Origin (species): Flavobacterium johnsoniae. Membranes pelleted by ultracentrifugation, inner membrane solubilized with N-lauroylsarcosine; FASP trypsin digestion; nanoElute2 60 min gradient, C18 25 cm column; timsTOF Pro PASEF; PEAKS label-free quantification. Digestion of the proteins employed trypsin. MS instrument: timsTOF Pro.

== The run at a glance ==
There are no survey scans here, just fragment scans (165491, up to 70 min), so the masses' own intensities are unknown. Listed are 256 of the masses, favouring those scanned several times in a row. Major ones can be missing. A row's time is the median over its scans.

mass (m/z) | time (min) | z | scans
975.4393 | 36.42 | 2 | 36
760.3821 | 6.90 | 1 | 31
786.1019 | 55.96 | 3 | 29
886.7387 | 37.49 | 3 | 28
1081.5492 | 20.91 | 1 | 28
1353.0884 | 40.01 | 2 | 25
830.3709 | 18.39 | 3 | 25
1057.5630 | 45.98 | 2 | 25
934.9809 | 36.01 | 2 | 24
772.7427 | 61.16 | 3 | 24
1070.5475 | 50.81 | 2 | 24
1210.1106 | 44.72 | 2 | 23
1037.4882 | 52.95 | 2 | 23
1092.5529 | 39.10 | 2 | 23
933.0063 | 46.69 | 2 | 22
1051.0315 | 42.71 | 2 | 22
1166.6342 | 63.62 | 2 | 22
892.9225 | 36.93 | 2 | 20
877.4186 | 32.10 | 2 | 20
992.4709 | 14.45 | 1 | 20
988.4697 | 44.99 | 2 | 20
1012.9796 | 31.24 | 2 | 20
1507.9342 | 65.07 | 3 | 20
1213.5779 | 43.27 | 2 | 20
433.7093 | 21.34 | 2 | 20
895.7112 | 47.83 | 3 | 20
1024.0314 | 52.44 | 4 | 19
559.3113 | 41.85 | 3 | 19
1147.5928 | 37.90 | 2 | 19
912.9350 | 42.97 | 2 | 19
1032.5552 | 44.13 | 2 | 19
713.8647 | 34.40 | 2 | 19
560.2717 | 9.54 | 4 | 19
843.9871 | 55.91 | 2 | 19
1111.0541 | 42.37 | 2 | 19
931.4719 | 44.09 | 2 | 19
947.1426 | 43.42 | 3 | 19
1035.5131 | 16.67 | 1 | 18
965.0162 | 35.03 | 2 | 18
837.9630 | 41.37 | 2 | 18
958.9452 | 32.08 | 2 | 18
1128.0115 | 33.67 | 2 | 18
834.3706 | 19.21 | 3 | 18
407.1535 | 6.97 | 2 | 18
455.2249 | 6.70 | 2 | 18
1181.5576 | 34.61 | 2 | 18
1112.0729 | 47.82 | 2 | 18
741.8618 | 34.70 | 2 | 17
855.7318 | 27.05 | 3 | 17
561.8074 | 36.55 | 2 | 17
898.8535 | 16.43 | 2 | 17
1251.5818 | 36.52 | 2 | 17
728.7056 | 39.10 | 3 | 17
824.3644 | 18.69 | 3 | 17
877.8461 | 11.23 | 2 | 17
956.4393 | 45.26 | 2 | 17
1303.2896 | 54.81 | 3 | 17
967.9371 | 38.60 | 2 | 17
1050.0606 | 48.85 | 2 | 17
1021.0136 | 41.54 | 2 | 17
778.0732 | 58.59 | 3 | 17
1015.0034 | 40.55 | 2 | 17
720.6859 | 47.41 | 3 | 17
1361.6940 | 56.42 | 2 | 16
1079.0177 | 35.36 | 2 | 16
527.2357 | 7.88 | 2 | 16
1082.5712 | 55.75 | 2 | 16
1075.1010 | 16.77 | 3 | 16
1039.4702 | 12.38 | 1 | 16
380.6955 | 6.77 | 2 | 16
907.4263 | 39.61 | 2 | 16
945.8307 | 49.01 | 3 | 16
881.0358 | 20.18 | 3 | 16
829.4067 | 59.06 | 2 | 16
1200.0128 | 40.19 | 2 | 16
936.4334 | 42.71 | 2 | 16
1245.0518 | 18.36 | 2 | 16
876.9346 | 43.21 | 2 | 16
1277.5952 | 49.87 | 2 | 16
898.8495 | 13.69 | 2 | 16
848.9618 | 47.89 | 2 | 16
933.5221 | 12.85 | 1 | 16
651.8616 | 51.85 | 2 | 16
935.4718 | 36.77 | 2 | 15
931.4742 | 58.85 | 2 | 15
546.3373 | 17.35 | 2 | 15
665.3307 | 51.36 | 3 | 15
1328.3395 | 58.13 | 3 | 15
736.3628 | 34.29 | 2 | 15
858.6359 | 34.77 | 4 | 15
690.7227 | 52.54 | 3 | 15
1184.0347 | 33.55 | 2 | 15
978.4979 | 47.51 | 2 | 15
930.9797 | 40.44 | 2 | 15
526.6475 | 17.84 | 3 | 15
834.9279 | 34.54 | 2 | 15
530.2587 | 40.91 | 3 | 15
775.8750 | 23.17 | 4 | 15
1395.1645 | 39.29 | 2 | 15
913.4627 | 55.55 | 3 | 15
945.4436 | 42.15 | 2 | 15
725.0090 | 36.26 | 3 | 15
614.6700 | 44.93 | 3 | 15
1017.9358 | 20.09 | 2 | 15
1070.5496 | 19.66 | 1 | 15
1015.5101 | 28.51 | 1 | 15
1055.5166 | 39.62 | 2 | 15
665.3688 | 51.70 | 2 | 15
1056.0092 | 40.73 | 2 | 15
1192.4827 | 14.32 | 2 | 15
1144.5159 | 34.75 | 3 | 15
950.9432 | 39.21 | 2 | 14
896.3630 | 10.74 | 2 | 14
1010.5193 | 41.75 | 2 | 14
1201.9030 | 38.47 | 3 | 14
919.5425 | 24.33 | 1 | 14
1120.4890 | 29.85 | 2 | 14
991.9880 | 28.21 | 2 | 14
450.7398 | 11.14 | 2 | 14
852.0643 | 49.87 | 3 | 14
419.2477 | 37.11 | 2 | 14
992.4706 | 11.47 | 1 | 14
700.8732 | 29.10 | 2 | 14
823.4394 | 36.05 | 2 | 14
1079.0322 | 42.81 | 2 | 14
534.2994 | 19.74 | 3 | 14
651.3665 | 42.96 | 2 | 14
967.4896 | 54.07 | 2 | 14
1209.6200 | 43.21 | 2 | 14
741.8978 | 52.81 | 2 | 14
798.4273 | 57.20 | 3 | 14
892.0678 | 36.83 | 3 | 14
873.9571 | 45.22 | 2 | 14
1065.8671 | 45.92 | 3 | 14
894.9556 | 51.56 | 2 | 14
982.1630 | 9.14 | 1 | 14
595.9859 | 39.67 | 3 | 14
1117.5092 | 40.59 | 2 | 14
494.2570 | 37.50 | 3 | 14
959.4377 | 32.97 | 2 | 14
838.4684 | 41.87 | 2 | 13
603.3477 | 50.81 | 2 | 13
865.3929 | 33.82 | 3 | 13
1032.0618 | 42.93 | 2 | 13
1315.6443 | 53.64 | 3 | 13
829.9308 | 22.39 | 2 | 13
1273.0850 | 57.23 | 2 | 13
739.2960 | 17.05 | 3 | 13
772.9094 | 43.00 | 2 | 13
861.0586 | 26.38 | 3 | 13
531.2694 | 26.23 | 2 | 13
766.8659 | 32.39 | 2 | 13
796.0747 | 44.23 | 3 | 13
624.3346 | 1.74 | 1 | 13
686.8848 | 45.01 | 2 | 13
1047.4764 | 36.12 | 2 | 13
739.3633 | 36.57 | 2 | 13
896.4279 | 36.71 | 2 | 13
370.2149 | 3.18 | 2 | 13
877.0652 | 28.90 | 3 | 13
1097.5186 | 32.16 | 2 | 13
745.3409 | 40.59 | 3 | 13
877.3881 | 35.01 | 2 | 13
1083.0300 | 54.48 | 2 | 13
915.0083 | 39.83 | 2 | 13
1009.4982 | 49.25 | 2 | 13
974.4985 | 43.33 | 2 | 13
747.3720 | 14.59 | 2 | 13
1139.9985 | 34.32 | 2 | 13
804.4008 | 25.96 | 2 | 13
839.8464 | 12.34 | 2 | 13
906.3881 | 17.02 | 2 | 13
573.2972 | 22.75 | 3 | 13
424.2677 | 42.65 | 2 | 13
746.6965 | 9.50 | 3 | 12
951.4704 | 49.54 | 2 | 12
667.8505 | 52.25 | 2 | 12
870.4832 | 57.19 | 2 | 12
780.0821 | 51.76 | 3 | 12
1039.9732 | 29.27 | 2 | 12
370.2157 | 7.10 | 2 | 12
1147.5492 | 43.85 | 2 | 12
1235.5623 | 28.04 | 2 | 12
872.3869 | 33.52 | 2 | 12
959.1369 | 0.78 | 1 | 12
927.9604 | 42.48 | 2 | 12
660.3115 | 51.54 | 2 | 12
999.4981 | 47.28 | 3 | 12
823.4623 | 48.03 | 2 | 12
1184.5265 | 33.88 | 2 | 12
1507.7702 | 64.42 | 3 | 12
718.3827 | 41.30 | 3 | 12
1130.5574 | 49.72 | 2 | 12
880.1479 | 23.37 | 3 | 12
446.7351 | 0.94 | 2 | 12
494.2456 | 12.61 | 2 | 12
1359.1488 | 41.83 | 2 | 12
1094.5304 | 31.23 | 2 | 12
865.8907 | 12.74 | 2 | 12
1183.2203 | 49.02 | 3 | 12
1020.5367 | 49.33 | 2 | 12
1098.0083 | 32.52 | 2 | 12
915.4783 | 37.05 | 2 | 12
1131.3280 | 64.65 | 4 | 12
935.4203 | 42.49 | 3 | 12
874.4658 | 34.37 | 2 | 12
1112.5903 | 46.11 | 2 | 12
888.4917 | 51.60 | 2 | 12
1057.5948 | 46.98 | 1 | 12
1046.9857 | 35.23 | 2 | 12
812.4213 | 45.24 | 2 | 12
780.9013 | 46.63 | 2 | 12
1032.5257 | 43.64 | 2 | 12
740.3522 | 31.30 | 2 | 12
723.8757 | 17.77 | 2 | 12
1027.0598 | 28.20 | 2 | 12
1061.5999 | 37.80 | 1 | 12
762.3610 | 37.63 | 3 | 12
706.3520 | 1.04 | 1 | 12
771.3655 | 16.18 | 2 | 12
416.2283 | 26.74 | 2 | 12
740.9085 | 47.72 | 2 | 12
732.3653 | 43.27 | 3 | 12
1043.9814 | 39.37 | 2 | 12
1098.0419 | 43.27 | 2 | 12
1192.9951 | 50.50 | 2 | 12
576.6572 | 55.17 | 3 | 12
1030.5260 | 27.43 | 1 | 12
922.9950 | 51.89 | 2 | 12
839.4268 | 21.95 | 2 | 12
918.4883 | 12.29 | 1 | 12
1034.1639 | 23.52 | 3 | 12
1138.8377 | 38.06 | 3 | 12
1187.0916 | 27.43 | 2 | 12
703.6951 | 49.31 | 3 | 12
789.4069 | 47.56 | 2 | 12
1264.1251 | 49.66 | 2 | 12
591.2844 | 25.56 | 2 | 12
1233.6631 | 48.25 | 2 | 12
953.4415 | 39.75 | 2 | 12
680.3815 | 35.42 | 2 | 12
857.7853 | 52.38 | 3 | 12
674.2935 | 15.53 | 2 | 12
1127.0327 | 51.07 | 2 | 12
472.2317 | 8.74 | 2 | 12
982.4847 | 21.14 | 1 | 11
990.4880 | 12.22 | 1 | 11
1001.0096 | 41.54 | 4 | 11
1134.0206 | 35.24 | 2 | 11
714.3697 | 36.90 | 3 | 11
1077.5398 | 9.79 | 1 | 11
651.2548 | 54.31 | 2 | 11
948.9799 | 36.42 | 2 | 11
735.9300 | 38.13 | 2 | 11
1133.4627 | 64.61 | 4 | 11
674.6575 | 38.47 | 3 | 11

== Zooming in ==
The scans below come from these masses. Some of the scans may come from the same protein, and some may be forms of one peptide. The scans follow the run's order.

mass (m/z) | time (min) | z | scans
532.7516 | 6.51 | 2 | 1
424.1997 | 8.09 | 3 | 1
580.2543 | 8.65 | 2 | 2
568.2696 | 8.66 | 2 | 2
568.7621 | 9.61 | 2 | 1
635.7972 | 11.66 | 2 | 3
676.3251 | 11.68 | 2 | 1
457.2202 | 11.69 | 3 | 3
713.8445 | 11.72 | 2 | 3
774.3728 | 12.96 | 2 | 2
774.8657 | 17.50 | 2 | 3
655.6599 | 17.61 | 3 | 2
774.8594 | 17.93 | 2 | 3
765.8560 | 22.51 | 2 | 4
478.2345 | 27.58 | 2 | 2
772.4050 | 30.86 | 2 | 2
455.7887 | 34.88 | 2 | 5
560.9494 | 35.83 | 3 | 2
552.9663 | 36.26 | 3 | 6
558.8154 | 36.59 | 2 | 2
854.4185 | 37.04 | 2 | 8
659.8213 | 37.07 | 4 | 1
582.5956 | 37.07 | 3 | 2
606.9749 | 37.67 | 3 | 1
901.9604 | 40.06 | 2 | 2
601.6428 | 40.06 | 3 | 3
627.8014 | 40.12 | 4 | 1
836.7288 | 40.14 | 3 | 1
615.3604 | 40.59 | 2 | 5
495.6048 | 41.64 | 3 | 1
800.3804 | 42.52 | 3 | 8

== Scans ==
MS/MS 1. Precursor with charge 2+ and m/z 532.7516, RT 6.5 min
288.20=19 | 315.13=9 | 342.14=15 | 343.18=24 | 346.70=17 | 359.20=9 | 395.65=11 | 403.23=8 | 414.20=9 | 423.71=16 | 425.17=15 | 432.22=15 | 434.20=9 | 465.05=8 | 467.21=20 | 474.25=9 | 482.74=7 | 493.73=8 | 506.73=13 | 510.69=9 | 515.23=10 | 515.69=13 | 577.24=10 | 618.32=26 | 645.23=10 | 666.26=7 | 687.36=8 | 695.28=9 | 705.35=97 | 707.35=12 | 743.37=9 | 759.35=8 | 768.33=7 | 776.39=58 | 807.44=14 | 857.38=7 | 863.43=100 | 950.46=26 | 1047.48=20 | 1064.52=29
What each peak is:
* 288.20 = y2
* 403.23 = y3
* 618.32 = y5
* 705.35 = y6
* 776.39 = y7
* 863.43 = y8
* 432.22 = y8++
* 950.46 = y9
* 759.35 = y7-NH3
* 467.21 = y9-NH3++
* 342.14 = b4-H2O
* 645.23 = b7-NH3
Proposed peptide: NSSASSQDIR (99%)
Source protein: DUF3570 domain-containing protein (SAMN05444388_12510, A0A1M5W928)

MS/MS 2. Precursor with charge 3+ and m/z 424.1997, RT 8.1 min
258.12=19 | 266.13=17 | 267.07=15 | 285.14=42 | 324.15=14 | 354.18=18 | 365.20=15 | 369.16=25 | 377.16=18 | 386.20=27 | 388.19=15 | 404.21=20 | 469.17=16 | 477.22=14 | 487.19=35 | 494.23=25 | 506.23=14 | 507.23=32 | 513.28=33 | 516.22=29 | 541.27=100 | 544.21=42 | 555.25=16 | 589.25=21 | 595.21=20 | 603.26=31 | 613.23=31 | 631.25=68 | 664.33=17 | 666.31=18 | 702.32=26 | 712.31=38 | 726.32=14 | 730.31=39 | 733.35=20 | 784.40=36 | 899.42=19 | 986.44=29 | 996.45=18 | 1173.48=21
What each peak is:
* 404.21 = y3
* 541.27 = y4
* 784.40 = y7
* 899.42 = y8
* 986.44 = y9
* 285.14 = b2
* 487.19 = b4
* 544.21 = b5
* 631.25 = b6
* 730.31 = b7
* 386.20 = y3-H2O
* 469.17 = b4-H2O
* 613.23 = b6-H2O
* 712.31 = b7-H2O
* 516.22 = a5
* 603.26 = a6
* 494.23 = int(VHQE)
Proposed peptide: HFSDGSVHQEK (99%)
Source protein: DUF3570 domain-containing protein (SAMN05444388_12510, A0A1M5W928)

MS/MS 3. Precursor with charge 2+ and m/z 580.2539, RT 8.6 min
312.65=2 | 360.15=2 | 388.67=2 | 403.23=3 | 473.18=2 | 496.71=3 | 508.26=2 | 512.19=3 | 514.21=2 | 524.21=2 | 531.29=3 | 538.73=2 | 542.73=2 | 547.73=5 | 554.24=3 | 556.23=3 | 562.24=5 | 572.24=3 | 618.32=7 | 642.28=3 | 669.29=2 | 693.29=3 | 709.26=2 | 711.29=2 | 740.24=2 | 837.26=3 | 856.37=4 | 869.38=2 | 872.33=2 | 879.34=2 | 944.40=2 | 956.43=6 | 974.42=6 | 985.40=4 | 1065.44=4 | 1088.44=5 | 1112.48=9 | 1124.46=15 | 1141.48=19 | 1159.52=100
What each peak is: -
Proposed peptide: no peptide assigned

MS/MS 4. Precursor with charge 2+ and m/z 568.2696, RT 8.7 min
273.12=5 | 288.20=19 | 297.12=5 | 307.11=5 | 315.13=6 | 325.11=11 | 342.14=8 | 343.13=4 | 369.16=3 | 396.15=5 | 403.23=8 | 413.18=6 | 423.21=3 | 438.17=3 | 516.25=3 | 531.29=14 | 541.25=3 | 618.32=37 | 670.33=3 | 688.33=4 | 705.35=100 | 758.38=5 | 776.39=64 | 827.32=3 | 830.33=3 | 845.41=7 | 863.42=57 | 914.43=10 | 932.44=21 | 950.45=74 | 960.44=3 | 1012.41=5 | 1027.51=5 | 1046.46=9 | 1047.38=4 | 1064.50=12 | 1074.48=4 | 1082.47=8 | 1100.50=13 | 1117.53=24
Compared with scan 1, the neutral mass is about 71.04 Da heavier. The peaks in common include scan 1's y2, y3, y5, y6, y7, y8 and y9.
What each peak is:
* 288.20 = y2
* 403.23 = y3
* 531.29 = y4
* 618.32 = y5
* 705.35 = y6
* 776.39 = y7
* 863.42 = y8
* 950.45 = y9
* 1064.50 = y10
* 273.12 = b3
* 688.33 = y6-NH3
* 758.38 = y7-H2O
* 845.41 = y8-H2O
* 423.21 = y8-H2O++
* 932.44 = y9-H2O
* 342.14 = b4-H2O
* 343.13 = b4-NH3
* 413.18 = b5-H2O
* 830.33 = b9-H2O
Proposed peptide: ANSSASSQDIR (99%)
Source protein: DUF3570 domain-containing protein (SAMN05444388_12510, A0A1M5W928)

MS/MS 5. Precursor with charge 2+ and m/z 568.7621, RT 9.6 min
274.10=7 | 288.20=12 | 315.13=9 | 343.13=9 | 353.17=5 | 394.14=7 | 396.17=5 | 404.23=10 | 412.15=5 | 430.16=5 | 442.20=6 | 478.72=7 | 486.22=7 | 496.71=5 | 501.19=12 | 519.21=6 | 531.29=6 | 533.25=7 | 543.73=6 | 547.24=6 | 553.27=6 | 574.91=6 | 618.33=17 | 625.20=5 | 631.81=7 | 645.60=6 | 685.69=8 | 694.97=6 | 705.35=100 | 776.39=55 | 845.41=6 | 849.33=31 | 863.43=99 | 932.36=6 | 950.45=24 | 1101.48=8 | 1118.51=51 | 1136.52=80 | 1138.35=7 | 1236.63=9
Relative to scan 4, the neutral mass is about 0.99 Da heavier. The peaks in common include scan 4's y2, y4, y5, y6, y7, y8 and y9. Shifted by that mass: scan 4's b3 to 274.10.
What each peak is:
* 288.20 = y2
* 531.29 = y4
* 618.33 = y5
* 705.35 = y6
* 353.17 = y6++
* 776.39 = y7
* 863.43 = y8
* 950.45 = y9
* 533.25 = y10++
* 274.10 = b3
* 519.21 = b6
* 849.33 = b9
* 845.41 = y8-H2O
* 343.13 = b4-H2O
* 501.19 = b6-H2O
* 1136.52 = p
Proposed peptide: AN(deam)SSASSQDIR (98%)
Source protein: DUF3570 domain-containing protein (SAMN05444388_12510, A0A1M5W928)

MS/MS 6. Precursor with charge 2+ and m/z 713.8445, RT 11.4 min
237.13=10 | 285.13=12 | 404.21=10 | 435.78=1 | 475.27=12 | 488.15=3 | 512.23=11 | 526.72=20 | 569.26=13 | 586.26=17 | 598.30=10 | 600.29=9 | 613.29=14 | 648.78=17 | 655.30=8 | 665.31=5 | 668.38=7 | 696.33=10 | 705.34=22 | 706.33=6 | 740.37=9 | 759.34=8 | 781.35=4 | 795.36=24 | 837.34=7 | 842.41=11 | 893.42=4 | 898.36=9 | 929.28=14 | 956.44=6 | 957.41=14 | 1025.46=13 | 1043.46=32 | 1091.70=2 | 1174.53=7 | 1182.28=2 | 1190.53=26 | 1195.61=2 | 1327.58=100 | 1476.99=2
What each peak is:
* 404.21 = y3
* 598.30 = y4
* 956.44 = y8
* 1043.46 = y9
* 1190.53 = y10
* 1327.58 = y11
* 237.13 = b2
* 586.26 = b5
* 512.23 = b9++
* 1025.46 = y9-H2O
* 655.30 = y11-H2O++
* 285.13 = int(HF)
Proposed peptide: VHFSDGSVH(cam)QEK (75%)
Source protein: DUF3570 domain-containing protein (SAMN05444388_12510, A0A1M5W928), if the peptide is right

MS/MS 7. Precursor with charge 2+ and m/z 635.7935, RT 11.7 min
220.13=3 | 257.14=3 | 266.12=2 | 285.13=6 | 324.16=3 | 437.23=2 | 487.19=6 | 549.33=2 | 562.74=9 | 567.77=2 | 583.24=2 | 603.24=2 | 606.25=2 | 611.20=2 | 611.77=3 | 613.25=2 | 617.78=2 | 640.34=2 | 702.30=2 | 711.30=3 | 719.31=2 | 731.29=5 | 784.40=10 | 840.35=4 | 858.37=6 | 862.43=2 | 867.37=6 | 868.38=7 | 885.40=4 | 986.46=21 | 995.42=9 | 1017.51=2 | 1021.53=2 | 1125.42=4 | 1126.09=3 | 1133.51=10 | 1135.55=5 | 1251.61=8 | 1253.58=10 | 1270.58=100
Same neutral mass as scan 2, in a different charge state, but 4 min later. Recurring here: that scan's b2, b4, y7 and y9.
What each peak is:
* 640.34 = y5
* 784.40 = y7
* 986.46 = y9
* 1133.51 = y10
* 285.13 = b2
* 487.19 = b4
* 867.37 = b8
* 995.42 = b9
* 562.74 = b10++
* 257.14 = a2
* 1270.58 = p
* 868.38 = b8 13C
Proposed peptide: HFSDGSVHQEK (99%)
Source protein: DUF3570 domain-containing protein (SAMN05444388_12510, A0A1M5W928)

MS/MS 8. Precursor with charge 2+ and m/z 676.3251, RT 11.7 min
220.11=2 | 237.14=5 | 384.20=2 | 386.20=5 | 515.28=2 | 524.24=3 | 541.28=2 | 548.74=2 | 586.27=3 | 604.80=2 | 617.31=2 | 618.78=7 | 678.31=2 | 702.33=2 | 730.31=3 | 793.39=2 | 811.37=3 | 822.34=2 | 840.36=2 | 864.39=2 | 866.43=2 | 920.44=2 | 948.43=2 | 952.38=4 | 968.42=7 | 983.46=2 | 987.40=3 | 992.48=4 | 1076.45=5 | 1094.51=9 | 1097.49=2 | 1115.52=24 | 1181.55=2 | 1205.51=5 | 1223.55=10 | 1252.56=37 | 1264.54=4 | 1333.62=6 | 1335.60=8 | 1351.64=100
What each peak is: -
Proposed peptide: unassigned

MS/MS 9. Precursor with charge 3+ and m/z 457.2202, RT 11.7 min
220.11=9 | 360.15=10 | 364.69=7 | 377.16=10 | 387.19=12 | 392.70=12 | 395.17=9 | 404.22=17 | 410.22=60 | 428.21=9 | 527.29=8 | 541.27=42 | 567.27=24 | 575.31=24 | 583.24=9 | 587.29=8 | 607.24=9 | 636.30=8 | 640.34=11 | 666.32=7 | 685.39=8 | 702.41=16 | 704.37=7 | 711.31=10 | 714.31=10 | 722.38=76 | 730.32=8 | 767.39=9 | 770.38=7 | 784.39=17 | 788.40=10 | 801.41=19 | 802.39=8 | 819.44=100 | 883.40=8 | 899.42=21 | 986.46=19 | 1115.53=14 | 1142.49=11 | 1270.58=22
Against scan 2, this peptide measures about 99.06 Da heavier. Shared peaks include that scan's y3, y4, y7, y8 and y9. Shifted by that mass: scan 2's b6 to 730.32 (b7 here).
What each peak is:
* 404.22 = y3
* 541.27 = y4
* 640.34 = y5
* 784.39 = y7
* 392.70 = y7++
* 899.42 = y8
* 986.46 = y9
* 567.27 = y10++
* 1270.58 = y11
* 730.32 = b7
* 387.19 = y3-NH3
* 1115.53 = y10-H2O
* 377.16 = int(HQE-H2O)
* 395.17 = int(HQE)
Proposed peptide: VHFSDGSVHQEK (99%)
Source protein: DUF3570 domain-containing protein (SAMN05444388_12510, A0A1M5W928)

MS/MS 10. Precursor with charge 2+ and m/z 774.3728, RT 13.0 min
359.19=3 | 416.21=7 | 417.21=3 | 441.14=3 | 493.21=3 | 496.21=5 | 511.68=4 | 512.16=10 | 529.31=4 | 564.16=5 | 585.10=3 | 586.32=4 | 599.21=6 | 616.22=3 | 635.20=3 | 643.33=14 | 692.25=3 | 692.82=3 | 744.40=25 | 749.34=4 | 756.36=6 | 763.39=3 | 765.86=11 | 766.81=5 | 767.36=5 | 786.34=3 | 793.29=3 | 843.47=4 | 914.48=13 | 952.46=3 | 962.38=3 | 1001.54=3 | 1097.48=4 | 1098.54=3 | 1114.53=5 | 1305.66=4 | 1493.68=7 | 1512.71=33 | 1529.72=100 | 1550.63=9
What each peak is:
* 616.22 = b6
* 786.34 = b8
* 1114.53 = b12
* 359.19 = y3-H2O
* 416.21 = y4-H2O
* 529.31 = y5-H2O
* 586.32 = y6-H2O
* 744.40 = y8-H2O
* 843.47 = y9-H2O
* 914.48 = y10-H2O
* 1001.54 = y11-H2O
* 512.16 = b5-NH3
* 599.21 = b6-NH3
* 1097.48 = b12-NH3
* 765.86 = p-NH3++
Proposed peptide: QDGNNSAVTGGIGTEK (60%)
Source protein: DUF3570 domain-containing protein (SAMN05444388_12510, A0A1M5W928), if the peptide is right

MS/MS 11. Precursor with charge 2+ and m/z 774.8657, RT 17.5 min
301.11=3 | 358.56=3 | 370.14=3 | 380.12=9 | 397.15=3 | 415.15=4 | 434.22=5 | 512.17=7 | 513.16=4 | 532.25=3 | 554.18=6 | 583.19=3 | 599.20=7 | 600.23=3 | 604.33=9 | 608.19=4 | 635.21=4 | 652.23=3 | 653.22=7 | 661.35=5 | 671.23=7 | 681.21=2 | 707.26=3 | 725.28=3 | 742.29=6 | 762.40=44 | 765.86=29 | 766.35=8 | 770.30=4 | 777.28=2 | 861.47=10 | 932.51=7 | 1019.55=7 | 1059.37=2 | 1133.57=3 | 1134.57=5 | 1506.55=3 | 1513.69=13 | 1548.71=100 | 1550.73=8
What each peak is:
* 434.22 = y4
* 604.33 = y6
* 661.35 = y7
* 762.40 = y8
* 861.47 = y9
* 932.51 = y10
* 1019.55 = y11
* 1134.57 = y12
* 301.11 = b3
* 415.15 = b4
* 397.15 = b4-H2O
* 512.17 = b5-H2O
* 513.16 = b5-NH3
* 599.20 = b6-H2O
* 671.23 = b7-NH3
* 770.30 = b8-NH3
* 765.86 = p-H2O++
* 766.35 = p-NH3++
* 1548.71 = p
Proposed peptide: QDGNN(deam)SAVTGGIGTEK (98%)
Source protein: DUF3570 domain-containing protein (SAMN05444388_12510, A0A1M5W928)

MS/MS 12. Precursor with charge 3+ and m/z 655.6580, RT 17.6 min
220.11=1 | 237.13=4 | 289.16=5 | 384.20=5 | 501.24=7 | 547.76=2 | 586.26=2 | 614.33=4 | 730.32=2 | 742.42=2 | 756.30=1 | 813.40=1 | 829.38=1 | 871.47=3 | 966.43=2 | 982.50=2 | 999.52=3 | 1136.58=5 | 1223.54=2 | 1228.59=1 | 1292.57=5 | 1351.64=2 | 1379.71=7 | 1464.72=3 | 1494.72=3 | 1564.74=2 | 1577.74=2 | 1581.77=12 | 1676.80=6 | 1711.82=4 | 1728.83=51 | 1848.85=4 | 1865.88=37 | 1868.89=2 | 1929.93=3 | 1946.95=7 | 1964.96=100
Compared with scan 9, the neutral mass is about 595.31 Da heavier. Recurring here: scan 9's b7. Moved by the same mass: scan 9's y3 to 999.52 (y8 here), y4 to 1136.58 (y9 here), y7 to 1379.71 (y12 here), y8 to 1494.72 (y13 here), y9 to 1581.77 (y14 here).
What each peak is:
* 289.16 = y2
* 501.24 = y4
* 614.33 = y5
* 742.42 = y6
* 871.47 = y7
* 999.52 = y8
* 1136.58 = y9
* 1379.71 = y12
* 1494.72 = y13
* 1581.77 = y14
* 1728.83 = y15
* 1865.88 = y16
* 237.13 = b2
* 384.20 = b3
* 586.26 = b5
* 730.32 = b7
* 829.38 = b8
* 966.43 = b9
* 547.76 = b10++
* 1223.54 = b11
* 1351.64 = b12
* 1464.72 = b13
* 1676.80 = b15
* 982.50 = y8-NH3
* 1564.74 = y14-NH3
* 1711.82 = y15-NH3
* 1848.85 = y16-NH3
* 1964.96 = p
Proposed peptide: VHFSDGSVHQEKLPDNR (99%)
Source protein: DUF3570 domain-containing protein (SAMN05444388_12510, A0A1M5W928)

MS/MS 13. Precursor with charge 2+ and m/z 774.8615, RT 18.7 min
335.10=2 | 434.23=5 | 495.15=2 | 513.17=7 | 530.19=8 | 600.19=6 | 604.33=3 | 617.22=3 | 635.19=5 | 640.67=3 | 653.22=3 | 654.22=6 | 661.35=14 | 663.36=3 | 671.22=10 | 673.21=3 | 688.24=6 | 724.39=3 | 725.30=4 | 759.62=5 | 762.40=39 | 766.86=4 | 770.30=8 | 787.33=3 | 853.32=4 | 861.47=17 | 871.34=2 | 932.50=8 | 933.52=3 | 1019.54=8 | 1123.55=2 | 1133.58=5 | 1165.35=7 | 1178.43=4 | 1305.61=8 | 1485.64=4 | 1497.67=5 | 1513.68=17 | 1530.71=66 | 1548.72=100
Same precursor as scan 11. A modification may sit on another residue here, which would move the fragments between the two sites. The peaks in common include scan 11's y4, y6, y7, y8, y9, y10 and y11.
What each peak is:
* 434.23 = y4
* 604.33 = y6
* 661.35 = y7
* 762.40 = y8
* 861.47 = y9
* 932.50 = y10
* 1019.54 = y11
* 1133.58 = y12
* 1305.61 = y14
* 530.19 = b5
* 617.22 = b6
* 688.24 = b7
* 787.33 = b8
* 513.17 = b5-NH3
* 600.19 = b6-NH3
* 671.22 = b7-NH3
* 770.30 = b8-NH3
* 871.34 = b9-NH3
* 1548.72 = p
Proposed peptide: QDGN(deam)NSAVTGGIGTEK (95%)
Source protein: DUF3570 domain-containing protein (SAMN05444388_12510, A0A1M5W928)

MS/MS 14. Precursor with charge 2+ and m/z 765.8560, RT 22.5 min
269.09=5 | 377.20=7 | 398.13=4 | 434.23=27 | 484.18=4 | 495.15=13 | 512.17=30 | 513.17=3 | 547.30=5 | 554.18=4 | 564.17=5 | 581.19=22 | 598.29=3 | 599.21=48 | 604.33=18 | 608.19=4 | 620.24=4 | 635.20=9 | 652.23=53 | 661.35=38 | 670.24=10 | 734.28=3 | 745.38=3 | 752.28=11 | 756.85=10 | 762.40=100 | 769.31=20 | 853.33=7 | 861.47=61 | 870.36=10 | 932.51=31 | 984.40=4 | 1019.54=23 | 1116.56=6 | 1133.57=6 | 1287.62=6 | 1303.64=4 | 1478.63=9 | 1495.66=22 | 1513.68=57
Relative to scan 13, the neutral mass is about 18.01 Da lighter. The peaks in common include scan 13's y4, y6, y7, y8, y9, y10, y11 and y12. Shifted by that mass: that scan's b5 to 512.17, b6 to 599.21, b7 to 670.24, b8 to 769.31.
What each peak is:
* 377.20 = y3
* 434.23 = y4
* 547.30 = y5
* 604.33 = y6
* 661.35 = y7
* 762.40 = y8
* 861.47 = y9
* 932.51 = y10
* 1019.54 = y11
* 1133.57 = y12
* 398.13 = b4
* 512.17 = b5
* 599.21 = b6
* 670.24 = b7
* 769.31 = b8
* 870.36 = b9
* 984.40 = b11
* 745.38 = y8-NH3
* 1116.56 = y12-NH3
* 1287.62 = y14-NH3
* 495.15 = b5-NH3
* 581.19 = b6-H2O
* 652.23 = b7-H2O
* 752.28 = b8-NH3
* 853.33 = b9-NH3
* 484.18 = a5
* 756.85 = p-H2O++
Proposed peptide: (pyro)-QDGNNSAVTGGIGTEK (99%)
Source protein: DUF3570 domain-containing protein (SAMN05444388_12510, A0A1M5W928)

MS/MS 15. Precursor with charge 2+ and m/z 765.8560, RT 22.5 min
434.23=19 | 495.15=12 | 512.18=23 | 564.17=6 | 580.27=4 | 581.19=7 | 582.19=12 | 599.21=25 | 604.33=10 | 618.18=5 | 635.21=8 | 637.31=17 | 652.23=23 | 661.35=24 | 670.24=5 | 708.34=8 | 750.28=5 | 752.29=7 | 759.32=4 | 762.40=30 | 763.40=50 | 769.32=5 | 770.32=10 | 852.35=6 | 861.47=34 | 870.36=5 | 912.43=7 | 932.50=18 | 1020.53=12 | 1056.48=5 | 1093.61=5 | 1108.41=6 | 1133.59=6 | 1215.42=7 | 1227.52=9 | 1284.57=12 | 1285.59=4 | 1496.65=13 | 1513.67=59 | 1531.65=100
Same precursor as scan 14 and at about the same time. Shared peaks include that scan's b9, y4, y6, y7, y8, y9, y10 and y12.
What each peak is:
* 434.23 = y4
* 604.33 = y6
* 661.35 = y7
* 762.40 = y8
* 861.47 = y9
* 932.50 = y10
* 1133.59 = y12
* 512.18 = b5
* 599.21 = b6
* 670.24 = b7
* 769.32 = b8
* 870.36 = b9
* 495.15 = b5-NH3
* 581.19 = b6-H2O
* 652.23 = b7-H2O
* 752.29 = b8-NH3
* 852.35 = b9-H2O
Proposed peptide: (pyro)-QDGNNSAVTGGIGTEK (99%)
Source protein: DUF3570 domain-containing protein (SAMN05444388_12510, A0A1M5W928)

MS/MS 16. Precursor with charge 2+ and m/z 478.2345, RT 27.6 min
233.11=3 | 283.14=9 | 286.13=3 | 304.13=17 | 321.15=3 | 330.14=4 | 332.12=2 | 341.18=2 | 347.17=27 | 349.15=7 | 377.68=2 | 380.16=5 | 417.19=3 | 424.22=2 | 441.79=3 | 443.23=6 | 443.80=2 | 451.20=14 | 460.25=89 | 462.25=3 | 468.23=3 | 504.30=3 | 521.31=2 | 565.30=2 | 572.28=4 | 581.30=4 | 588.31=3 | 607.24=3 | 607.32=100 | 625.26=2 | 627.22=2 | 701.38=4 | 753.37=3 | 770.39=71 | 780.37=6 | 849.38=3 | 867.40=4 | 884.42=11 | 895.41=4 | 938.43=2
What each peak is:
* 347.17 = y3
* 460.25 = y4
* 607.32 = y5
* 770.39 = y6
* 884.42 = y7
* 349.15 = b3
* 330.14 = y3-NH3
* 443.23 = y4-NH3
* 867.40 = y7-NH3
* 332.12 = b3-NH3
Proposed peptide: ANYFLGDR (99%)
Source protein: DUF3570 domain-containing protein (SAMN05444388_12510, A0A1M5W928)

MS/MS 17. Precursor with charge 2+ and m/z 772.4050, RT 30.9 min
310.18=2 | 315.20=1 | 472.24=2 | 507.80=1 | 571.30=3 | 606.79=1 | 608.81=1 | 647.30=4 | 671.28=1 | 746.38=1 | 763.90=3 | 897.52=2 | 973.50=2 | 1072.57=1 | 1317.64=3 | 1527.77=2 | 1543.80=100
What each peak is:
* 310.18 = y2
* 647.30 = y5
* 746.38 = y6
* 973.50 = y8
* 1072.57 = y9
* 472.24 = b4
* 571.30 = b5
* 897.52 = b8
* 608.81 = b11-H2O++
* 315.20 = a3
* 763.90 = p-NH3++
* 1543.80 = p
Proposed peptide: KVDEVNLVSSYYK (90%)
Source protein: DUF3570 domain-containing protein (SAMN05444388_12510, A0A1M5W928)

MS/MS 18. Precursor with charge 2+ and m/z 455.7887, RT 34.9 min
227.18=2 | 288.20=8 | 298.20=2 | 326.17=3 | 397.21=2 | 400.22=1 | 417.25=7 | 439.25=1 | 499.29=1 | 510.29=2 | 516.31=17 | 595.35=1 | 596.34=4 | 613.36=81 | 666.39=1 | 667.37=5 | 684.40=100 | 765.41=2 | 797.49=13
What each peak is:
* 288.20 = y2
* 417.25 = y3
* 516.31 = y4
* 613.36 = y5
* 684.40 = y6
* 797.49 = y7
* 227.18 = b2
* 400.22 = y3-NH3
* 499.29 = y4-NH3
* 595.35 = y5-H2O
* 596.34 = y5-NH3
* 666.39 = y6-H2O
* 667.37 = y6-NH3
* 326.17 = int(PVE)
* 397.21 = int(APVE)
* 439.25 = int(PVEL)
Proposed peptide: LIAPVELR (99%)
Source protein: DUF3570 domain-containing protein (SAMN05444388_12510, A0A1M5W928)

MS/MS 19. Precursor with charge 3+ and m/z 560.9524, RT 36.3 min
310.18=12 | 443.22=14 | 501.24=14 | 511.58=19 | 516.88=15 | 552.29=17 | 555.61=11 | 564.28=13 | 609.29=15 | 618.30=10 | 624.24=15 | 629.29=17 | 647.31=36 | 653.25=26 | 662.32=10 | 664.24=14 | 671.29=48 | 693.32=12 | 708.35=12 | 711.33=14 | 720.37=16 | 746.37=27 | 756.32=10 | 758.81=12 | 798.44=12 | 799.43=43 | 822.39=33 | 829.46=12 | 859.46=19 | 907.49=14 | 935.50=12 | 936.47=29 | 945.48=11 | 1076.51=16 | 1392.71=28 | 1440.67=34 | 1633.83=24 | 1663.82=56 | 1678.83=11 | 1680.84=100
What each peak is:
* 310.18 = y2
* 647.31 = y5
* 746.37 = y6
* 859.46 = y7
* 609.29 = b5
* 708.35 = b6
* 822.39 = b7
* 935.50 = b8
* 629.29 = y5-H2O
* 711.33 = y12-H2O++
* 552.29 = b10-H2O++
* 907.49 = a8
* 1680.84 = p
Proposed peptide: LKVDEVNLVSSYYK and an aluminium ion in place of three protons (+23.958 Da), position not fixed by the fragments (40%)
Source protein: DUF3570 domain-containing protein (SAMN05444388_12510, A0A1M5W928), if the peptide is right

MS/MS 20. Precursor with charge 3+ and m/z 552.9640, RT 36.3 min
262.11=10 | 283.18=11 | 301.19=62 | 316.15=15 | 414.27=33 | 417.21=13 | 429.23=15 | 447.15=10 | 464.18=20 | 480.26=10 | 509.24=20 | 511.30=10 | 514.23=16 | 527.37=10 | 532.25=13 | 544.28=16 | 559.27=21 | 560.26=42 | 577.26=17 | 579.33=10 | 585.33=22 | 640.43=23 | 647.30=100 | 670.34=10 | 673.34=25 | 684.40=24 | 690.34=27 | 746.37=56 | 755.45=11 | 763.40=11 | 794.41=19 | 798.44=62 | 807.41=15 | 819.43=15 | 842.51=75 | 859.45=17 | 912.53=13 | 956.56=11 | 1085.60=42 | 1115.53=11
Relative to scan 17, the neutral mass is about 113.07 Da heavier. Shared peaks include that scan's y5 and y6. Moved by the same mass: scan 17's b4 to 585.33 (b5 here).
What each peak is:
* 647.30 = y5
* 746.37 = y6
* 859.45 = y7
* 585.33 = b5
* 684.40 = b6
* 798.44 = b7
* 763.40 = y13-H2O++
Proposed peptide: LKVDEVNLVSSYYK (90%)
Source protein: DUF3570 domain-containing protein (SAMN05444388_12510, A0A1M5W928)
Likely co-fragmented peptide: FNSDILIPGK, 2+, precursor 552.31. Ions: y3 301.19, y4 414.27, b4 464.18, b6 690.34

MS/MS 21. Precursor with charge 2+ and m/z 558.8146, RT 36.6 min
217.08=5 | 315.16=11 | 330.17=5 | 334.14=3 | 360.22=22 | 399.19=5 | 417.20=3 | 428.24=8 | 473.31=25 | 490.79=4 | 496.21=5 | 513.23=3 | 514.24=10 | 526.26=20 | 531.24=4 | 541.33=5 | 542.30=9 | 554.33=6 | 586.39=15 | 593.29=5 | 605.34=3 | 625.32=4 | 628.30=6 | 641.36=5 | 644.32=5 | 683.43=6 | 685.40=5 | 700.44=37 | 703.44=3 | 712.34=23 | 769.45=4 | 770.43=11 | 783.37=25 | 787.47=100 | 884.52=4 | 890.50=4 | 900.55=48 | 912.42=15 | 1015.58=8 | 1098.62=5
What each peak is:
* 360.22 = y3
* 473.31 = y4
* 586.39 = y5
* 700.44 = y6
* 787.47 = y7
* 900.55 = y8
* 1015.58 = y9
* 217.08 = b2
* 330.17 = b3
* 417.20 = b4
* 531.24 = b5
* 644.32 = b6
* 769.45 = y7-H2O
* 770.43 = y7-NH3
* 399.19 = b4-H2O
* 513.23 = b5-H2O
Proposed peptide: TDISNIINVK (99%)
Source protein: DUF3570 domain-containing protein (SAMN05444388_12510, A0A1M5W928)

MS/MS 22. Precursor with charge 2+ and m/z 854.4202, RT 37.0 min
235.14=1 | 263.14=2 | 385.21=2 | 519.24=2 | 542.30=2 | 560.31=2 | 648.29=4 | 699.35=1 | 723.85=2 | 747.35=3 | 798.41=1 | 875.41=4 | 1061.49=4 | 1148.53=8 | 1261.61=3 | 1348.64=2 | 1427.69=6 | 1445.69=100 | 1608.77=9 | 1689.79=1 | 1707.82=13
What each peak is:
* 519.24 = y4
* 648.29 = y5
* 747.35 = y6
* 875.41 = y7
* 1061.49 = y8
* 1148.53 = y9
* 1261.61 = y10
* 1348.64 = y11
* 1445.69 = y12
* 263.14 = b2
* 560.31 = b5
* 1427.69 = y12-H2O
* 542.30 = b5-H2O
* 235.14 = a2
* 1707.82 = p
* 385.21 = int(PSLS)
* 699.35 = int(PSLSWQ)
Proposed peptide: VYPSLSWQVENEEK (99%)
Source protein: DUF3570 domain-containing protein (SAMN05444388_12510, A0A1M5W928)

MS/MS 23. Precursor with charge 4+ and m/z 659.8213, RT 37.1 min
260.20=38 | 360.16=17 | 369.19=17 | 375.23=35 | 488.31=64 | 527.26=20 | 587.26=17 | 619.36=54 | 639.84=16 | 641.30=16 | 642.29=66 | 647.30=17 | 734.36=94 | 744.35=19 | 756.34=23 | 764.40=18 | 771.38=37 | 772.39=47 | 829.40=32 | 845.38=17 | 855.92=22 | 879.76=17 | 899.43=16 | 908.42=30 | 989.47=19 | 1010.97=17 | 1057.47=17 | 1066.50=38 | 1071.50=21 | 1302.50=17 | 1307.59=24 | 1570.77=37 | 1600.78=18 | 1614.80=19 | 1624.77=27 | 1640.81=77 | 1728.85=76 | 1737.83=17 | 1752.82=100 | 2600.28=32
What each peak is:
* 260.20 = y2
* 375.23 = y3
* 488.31 = y4
* 619.36 = y5
* 734.36 = y6
* 1066.50 = y10
* 1752.82 = y16
* 771.38 = b7
* 1570.77 = b14
* 829.40 = b15++
* 1728.85 = b16
* 989.47 = y18-NH3++
* 855.92 = b16-H2O++
* 899.43 = b17-H2O++
Proposed peptide: KHTFGAELGIDHYTSASSDMIDLK (90%)
Source protein: DUF3570 domain-containing protein (SAMN05444388_12510, A0A1M5W928)

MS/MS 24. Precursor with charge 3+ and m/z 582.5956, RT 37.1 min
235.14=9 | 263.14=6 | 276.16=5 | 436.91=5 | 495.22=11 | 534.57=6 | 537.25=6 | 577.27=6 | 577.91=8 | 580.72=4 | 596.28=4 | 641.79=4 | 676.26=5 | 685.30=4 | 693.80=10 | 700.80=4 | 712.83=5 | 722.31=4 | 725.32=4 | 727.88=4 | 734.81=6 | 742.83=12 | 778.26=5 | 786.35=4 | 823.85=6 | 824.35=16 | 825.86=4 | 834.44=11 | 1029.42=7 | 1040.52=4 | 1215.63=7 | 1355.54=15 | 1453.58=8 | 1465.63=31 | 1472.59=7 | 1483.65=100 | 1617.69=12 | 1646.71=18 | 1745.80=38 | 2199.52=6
What each peak is: -
Proposed peptide: unknown

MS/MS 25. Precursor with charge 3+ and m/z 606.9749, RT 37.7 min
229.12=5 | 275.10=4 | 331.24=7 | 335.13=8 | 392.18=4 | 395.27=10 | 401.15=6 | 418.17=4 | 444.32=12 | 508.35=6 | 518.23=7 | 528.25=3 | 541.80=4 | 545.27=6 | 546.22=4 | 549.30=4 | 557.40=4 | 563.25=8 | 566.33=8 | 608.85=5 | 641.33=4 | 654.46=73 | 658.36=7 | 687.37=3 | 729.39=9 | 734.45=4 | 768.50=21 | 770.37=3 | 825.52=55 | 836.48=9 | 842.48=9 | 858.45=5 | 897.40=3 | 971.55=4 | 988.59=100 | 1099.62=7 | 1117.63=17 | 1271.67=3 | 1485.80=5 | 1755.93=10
What each peak is:
* 1271.67 = y11
* 1485.80 = y13
Proposed peptide: M(ox)GELTANLHAYIDQVK (60%)
Source protein: DUF3570 domain-containing protein (SAMN05444388_12510, A0A1M5W928), if the peptide is right

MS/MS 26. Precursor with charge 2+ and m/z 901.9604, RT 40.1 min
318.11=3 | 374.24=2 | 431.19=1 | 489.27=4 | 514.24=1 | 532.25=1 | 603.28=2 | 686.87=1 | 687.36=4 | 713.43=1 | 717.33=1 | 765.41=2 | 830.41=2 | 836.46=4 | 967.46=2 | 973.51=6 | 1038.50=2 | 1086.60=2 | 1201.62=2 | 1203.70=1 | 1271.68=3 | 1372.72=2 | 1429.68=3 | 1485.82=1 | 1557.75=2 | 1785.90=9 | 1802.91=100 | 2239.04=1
What each peak is:
* 374.24 = y3
* 489.27 = y4
* 765.41 = y6
* 836.46 = y7
* 973.51 = y8
* 1086.60 = y9
* 1271.68 = y11
* 1372.72 = y12
* 686.87 = y12++
* 1485.82 = y13
* 318.11 = b3
* 431.19 = b4
* 532.25 = b5
* 603.28 = b6
* 717.33 = b7
* 830.41 = b8
* 967.46 = b9
* 1038.50 = b10
* 1429.68 = b13
* 1557.75 = b14
* 514.24 = b5-H2O
* 1802.91 = p
Proposed peptide: MGELTANLHAYIDQVK (99%)
Source protein: DUF3570 domain-containing protein (SAMN05444388_12510, A0A1M5W928)

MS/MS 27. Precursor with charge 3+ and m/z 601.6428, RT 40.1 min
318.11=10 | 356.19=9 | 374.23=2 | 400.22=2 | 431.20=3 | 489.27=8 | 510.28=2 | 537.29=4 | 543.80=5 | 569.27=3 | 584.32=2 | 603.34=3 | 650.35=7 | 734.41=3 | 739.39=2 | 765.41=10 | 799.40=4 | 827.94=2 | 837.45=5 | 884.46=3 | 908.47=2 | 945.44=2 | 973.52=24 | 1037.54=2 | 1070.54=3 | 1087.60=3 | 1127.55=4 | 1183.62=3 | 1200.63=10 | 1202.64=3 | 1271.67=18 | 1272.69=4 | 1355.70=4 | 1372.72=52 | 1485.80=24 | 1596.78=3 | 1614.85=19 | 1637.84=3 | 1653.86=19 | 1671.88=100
The same neutral mass as scan 26, in a different charge state and at about the same time. Shared peaks include that scan's b4, y3, y4, y6, y8, y11, y12 and y13.
What each peak is:
* 374.23 = y3
* 489.27 = y4
* 765.41 = y6
* 973.52 = y8
* 543.80 = y9++
* 1200.63 = y10
* 1271.67 = y11
* 1372.72 = y12
* 1485.80 = y13
* 1614.85 = y14
* 1671.88 = y15
* 318.11 = b3
* 431.20 = b4
* 1183.62 = y10-NH3
* 1355.70 = y12-NH3
* 734.41 = y13-H2O++
* 1653.86 = y15-H2O
* 827.94 = y15-NH3++
Proposed peptide: MGELTANLHAYIDQVK (99%)
Source protein: DUF3570 domain-containing protein (SAMN05444388_12510, A0A1M5W928)

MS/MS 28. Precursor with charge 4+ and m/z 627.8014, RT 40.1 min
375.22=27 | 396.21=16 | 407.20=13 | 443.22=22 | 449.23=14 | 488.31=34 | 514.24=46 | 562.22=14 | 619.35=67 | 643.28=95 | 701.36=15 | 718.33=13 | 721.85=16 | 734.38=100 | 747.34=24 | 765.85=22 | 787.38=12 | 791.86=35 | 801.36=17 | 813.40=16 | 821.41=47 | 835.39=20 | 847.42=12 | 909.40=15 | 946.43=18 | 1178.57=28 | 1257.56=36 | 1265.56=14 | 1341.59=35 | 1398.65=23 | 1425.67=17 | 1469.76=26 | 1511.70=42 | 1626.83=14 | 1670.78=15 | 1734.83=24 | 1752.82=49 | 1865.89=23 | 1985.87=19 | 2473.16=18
Against scan 23, this peptide measures about 128.08 Da lighter. Recurring here: that scan's y3, y4, y5, y6 and y16.
What each peak is:
* 375.22 = y3
* 488.31 = y4
* 619.35 = y5
* 734.38 = y6
* 821.41 = y7
* 791.86 = y14++
* 1752.82 = y16
* 1865.89 = y17
* 514.24 = b5
* 643.28 = b6
* 813.40 = b8
* 407.20 = b8++
* 1178.57 = b11
* 721.85 = b13++
* 1734.83 = y16-H2O
* 1511.70 = b14-H2O
* 835.39 = b16-H2O++
Proposed peptide: HTFGAELGIDHYTSASSDMIDLK (99%)
Source protein: DUF3570 domain-containing protein (SAMN05444388_12510, A0A1M5W928)

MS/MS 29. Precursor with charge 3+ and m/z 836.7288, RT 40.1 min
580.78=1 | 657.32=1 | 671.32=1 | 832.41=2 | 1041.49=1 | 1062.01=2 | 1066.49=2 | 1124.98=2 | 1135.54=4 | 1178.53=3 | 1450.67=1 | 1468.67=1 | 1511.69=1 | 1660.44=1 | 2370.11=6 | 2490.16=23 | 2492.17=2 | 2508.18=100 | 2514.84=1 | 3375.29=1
What each peak is:
* 1066.49 = y10
* 1062.01 = y20++
* 1135.54 = y21++
* 1041.49 = b10
* 671.32 = b12++
* 1124.98 = b21++
* 1450.67 = y13-NH3
* 580.78 = b11-H2O++
* 1511.69 = b14-H2O
* 2508.18 = p
Proposed peptide: HTFGAELGIDHYTSASSDMIDLK (90%)
Source protein: DUF3570 domain-containing protein (SAMN05444388_12510, A0A1M5W928)

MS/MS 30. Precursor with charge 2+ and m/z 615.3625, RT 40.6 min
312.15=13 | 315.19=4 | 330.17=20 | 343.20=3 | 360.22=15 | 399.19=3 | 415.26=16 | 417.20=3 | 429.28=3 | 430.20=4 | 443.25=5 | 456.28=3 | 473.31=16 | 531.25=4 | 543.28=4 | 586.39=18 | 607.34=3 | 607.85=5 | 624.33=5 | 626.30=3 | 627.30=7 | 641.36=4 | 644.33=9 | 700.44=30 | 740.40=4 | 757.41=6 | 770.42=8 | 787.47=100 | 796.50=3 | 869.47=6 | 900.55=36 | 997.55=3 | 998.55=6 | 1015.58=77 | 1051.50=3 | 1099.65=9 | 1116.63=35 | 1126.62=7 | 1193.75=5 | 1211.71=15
Compared with scan 21, this peptide measures about 113.10 Da heavier. The peaks in common include scan 21's y3, y4, y5, y6, y7, y8 and y9. Shifted by that mass: scan 21's b5 to 644.33 (b6 here), b6 to 757.41 (b7 here).
What each peak is:
* 360.22 = y3
* 473.31 = y4
* 586.39 = y5
* 700.44 = y6
* 787.47 = y7
* 900.55 = y8
* 1015.58 = y9
* 1116.63 = y10
* 330.17 = b3
* 443.25 = b4
* 644.33 = b6
* 757.41 = b7
* 343.20 = y3-NH3
* 456.28 = y4-NH3
* 998.55 = y9-NH3
* 312.15 = b3-H2O
* 627.30 = b6-NH3
* 415.26 = a4
* 430.20 = int(DISN)
Proposed peptide: LTDISNIINVK (99%)
Source protein: DUF3570 domain-containing protein (SAMN05444388_12510, A0A1M5W928)

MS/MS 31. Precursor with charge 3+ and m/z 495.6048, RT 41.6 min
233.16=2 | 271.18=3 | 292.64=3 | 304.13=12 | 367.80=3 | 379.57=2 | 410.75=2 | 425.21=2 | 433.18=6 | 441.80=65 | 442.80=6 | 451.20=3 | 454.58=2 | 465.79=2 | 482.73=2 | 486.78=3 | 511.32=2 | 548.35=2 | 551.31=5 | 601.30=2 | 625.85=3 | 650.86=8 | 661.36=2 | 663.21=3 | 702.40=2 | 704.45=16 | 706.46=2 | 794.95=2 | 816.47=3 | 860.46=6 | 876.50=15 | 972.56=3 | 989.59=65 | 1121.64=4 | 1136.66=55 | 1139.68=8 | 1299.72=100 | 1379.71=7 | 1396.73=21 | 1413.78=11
Relative to scan 16, this peptide measures about 529.34 Da heavier. Moved by the same mass: that scan's y3 to 876.50 (y7 here), y4 to 989.59 (y8 here), y5 to 1136.66 (y9 here), y6 to 1299.72 (y10 here), y7 to 1413.78 (y11 here).
What each peak is:
* 548.35 = y4
* 704.45 = y5
* 876.50 = y7
* 989.59 = y8
* 1136.66 = y9
* 1299.72 = y10
* 1413.78 = y11
* 271.18 = y2-NH3
* 972.56 = y8-NH3
* 486.78 = y8-NH3++
* 1396.73 = y11-NH3
Proposed peptide: ANYFLGDRFIIR (99%)
Source protein: DUF3570 domain-containing protein (SAMN05444388_12510, A0A1M5W928)

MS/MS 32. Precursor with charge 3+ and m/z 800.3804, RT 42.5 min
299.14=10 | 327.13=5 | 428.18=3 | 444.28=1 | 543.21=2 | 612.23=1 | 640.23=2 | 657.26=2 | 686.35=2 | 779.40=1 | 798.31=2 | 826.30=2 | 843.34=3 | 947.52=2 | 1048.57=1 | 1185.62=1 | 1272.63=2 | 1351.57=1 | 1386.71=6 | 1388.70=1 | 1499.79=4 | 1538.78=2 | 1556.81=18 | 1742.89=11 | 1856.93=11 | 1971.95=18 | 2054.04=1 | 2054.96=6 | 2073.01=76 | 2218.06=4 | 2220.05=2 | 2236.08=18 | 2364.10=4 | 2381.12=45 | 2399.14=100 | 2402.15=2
What each peak is:
* 444.28 = y4
* 947.52 = y8
* 1048.57 = y9
* 1185.62 = y10
* 1386.71 = y12
* 1499.79 = y13
* 1556.81 = y14
* 1742.89 = y15
* 1856.93 = y16
* 1971.95 = y17
* 2073.01 = y18
* 2236.08 = y19
* 327.13 = b2
* 428.18 = b3
* 543.21 = b4
* 657.26 = b5
* 843.34 = b6
* 1351.57 = b11
* 1538.78 = y14-H2O
* 2218.06 = y19-H2O
* 640.23 = b5-NH3
* 826.30 = b6-NH3
* 299.14 = a2
* 2399.14 = p
Proposed peptide: YYTDNWGINSHTFNIETPVK (99%)
Source protein: DUF3570 domain-containing protein (SAMN05444388_12510, A0A1M5W928)

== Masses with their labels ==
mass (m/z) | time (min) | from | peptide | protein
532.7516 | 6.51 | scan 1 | NSSASSQDIR | DUF3570 domain-containing protein (A0A1M5W928)
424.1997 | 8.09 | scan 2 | HFSDGSVHQEK | DUF3570 domain-containing protein (A0A1M5W928)
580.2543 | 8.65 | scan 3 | not assigned | -
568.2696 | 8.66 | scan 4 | ANSSASSQDIR | DUF3570 domain-containing protein (A0A1M5W928)
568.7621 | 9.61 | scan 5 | AN(deam)SSASSQDIR | DUF3570 domain-containing protein (A0A1M5W928)
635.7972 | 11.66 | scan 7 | HFSDGSVHQEK | DUF3570 domain-containing protein (A0A1M5W928)
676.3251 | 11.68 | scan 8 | not assigned | -
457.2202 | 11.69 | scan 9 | VHFSDGSVHQEK | DUF3570 domain-containing protein (A0A1M5W928)
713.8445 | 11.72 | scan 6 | VHFSDGSVH(cam)QEK (uncertain) | DUF3570 domain-containing protein (A0A1M5W928), if the peptide is right
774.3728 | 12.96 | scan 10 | QDGNNSAVTGGIGTEK (uncertain) | DUF3570 domain-containing protein (A0A1M5W928), if the peptide is right
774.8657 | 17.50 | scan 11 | QDGNN(deam)SAVTGGIGTEK | DUF3570 domain-containing protein (A0A1M5W928)
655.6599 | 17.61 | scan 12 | VHFSDGSVHQEKLPDNR | DUF3570 domain-containing protein (A0A1M5W928)
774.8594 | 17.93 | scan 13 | QDGN(deam)NSAVTGGIGTEK | DUF3570 domain-containing protein (A0A1M5W928)
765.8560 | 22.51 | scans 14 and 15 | (pyro)-QDGNNSAVTGGIGTEK | DUF3570 domain-containing protein (A0A1M5W928)
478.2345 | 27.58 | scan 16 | ANYFLGDR | DUF3570 domain-containing protein (A0A1M5W928)
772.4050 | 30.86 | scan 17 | KVDEVNLVSSYYK | DUF3570 domain-containing protein (A0A1M5W928)
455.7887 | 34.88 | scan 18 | LIAPVELR | DUF3570 domain-containing protein (A0A1M5W928)
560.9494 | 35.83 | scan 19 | LKVDEVNLVSSYYK + an aluminium ion in place of three protons (+23.958 Da) (site open) (only a guess) | DUF3570 domain-containing protein (A0A1M5W928), if the peptide is right
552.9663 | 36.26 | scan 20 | LKVDEVNLVSSYYK | DUF3570 domain-containing protein (A0A1M5W928)
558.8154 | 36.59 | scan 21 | TDISNIINVK | DUF3570 domain-containing protein (A0A1M5W928)
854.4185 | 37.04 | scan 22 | VYPSLSWQVENEEK | DUF3570 domain-containing protein (A0A1M5W928)
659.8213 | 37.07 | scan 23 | KHTFGAELGIDHYTSASSDMIDLK | DUF3570 domain-containing protein (A0A1M5W928)
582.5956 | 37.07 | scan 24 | not assigned | -
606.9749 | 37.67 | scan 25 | M(ox)GELTANLHAYIDQVK (uncertain) | DUF3570 domain-containing protein (A0A1M5W928), if the peptide is right
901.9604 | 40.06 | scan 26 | MGELTANLHAYIDQVK | DUF3570 domain-containing protein (A0A1M5W928)
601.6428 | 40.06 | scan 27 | MGELTANLHAYIDQVK | DUF3570 domain-containing protein (A0A1M5W928)
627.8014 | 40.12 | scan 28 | HTFGAELGIDHYTSASSDMIDLK | DUF3570 domain-containing protein (A0A1M5W928)
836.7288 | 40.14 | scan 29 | HTFGAELGIDHYTSASSDMIDLK | DUF3570 domain-containing protein (A0A1M5W928)
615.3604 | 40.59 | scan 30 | LTDISNIINVK | DUF3570 domain-containing protein (A0A1M5W928)
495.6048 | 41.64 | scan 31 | ANYFLGDRFIIR | DUF3570 domain-containing protein (A0A1M5W928)
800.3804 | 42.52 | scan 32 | YYTDNWGINSHTFNIETPVK | DUF3570 domain-containing protein (A0A1M5W928)

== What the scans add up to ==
- Scans 1, 2, 4, 5, 7, 9, 11, 12, 13, 14, 15, 16, 17, 18, 20, 21, 22, 23, 26, 27, 28, 29, 30, 31 and 32: 18 peptides of DUF3570 domain-containing protein (SAMN05444388_12510, A0A1M5W928). These scans cover residues 32-72, 82-130, 163-186, 237-253, 262-273 and 278-297 of its 392 residues. Scans 6, 10, 19 and 25 may belong here too.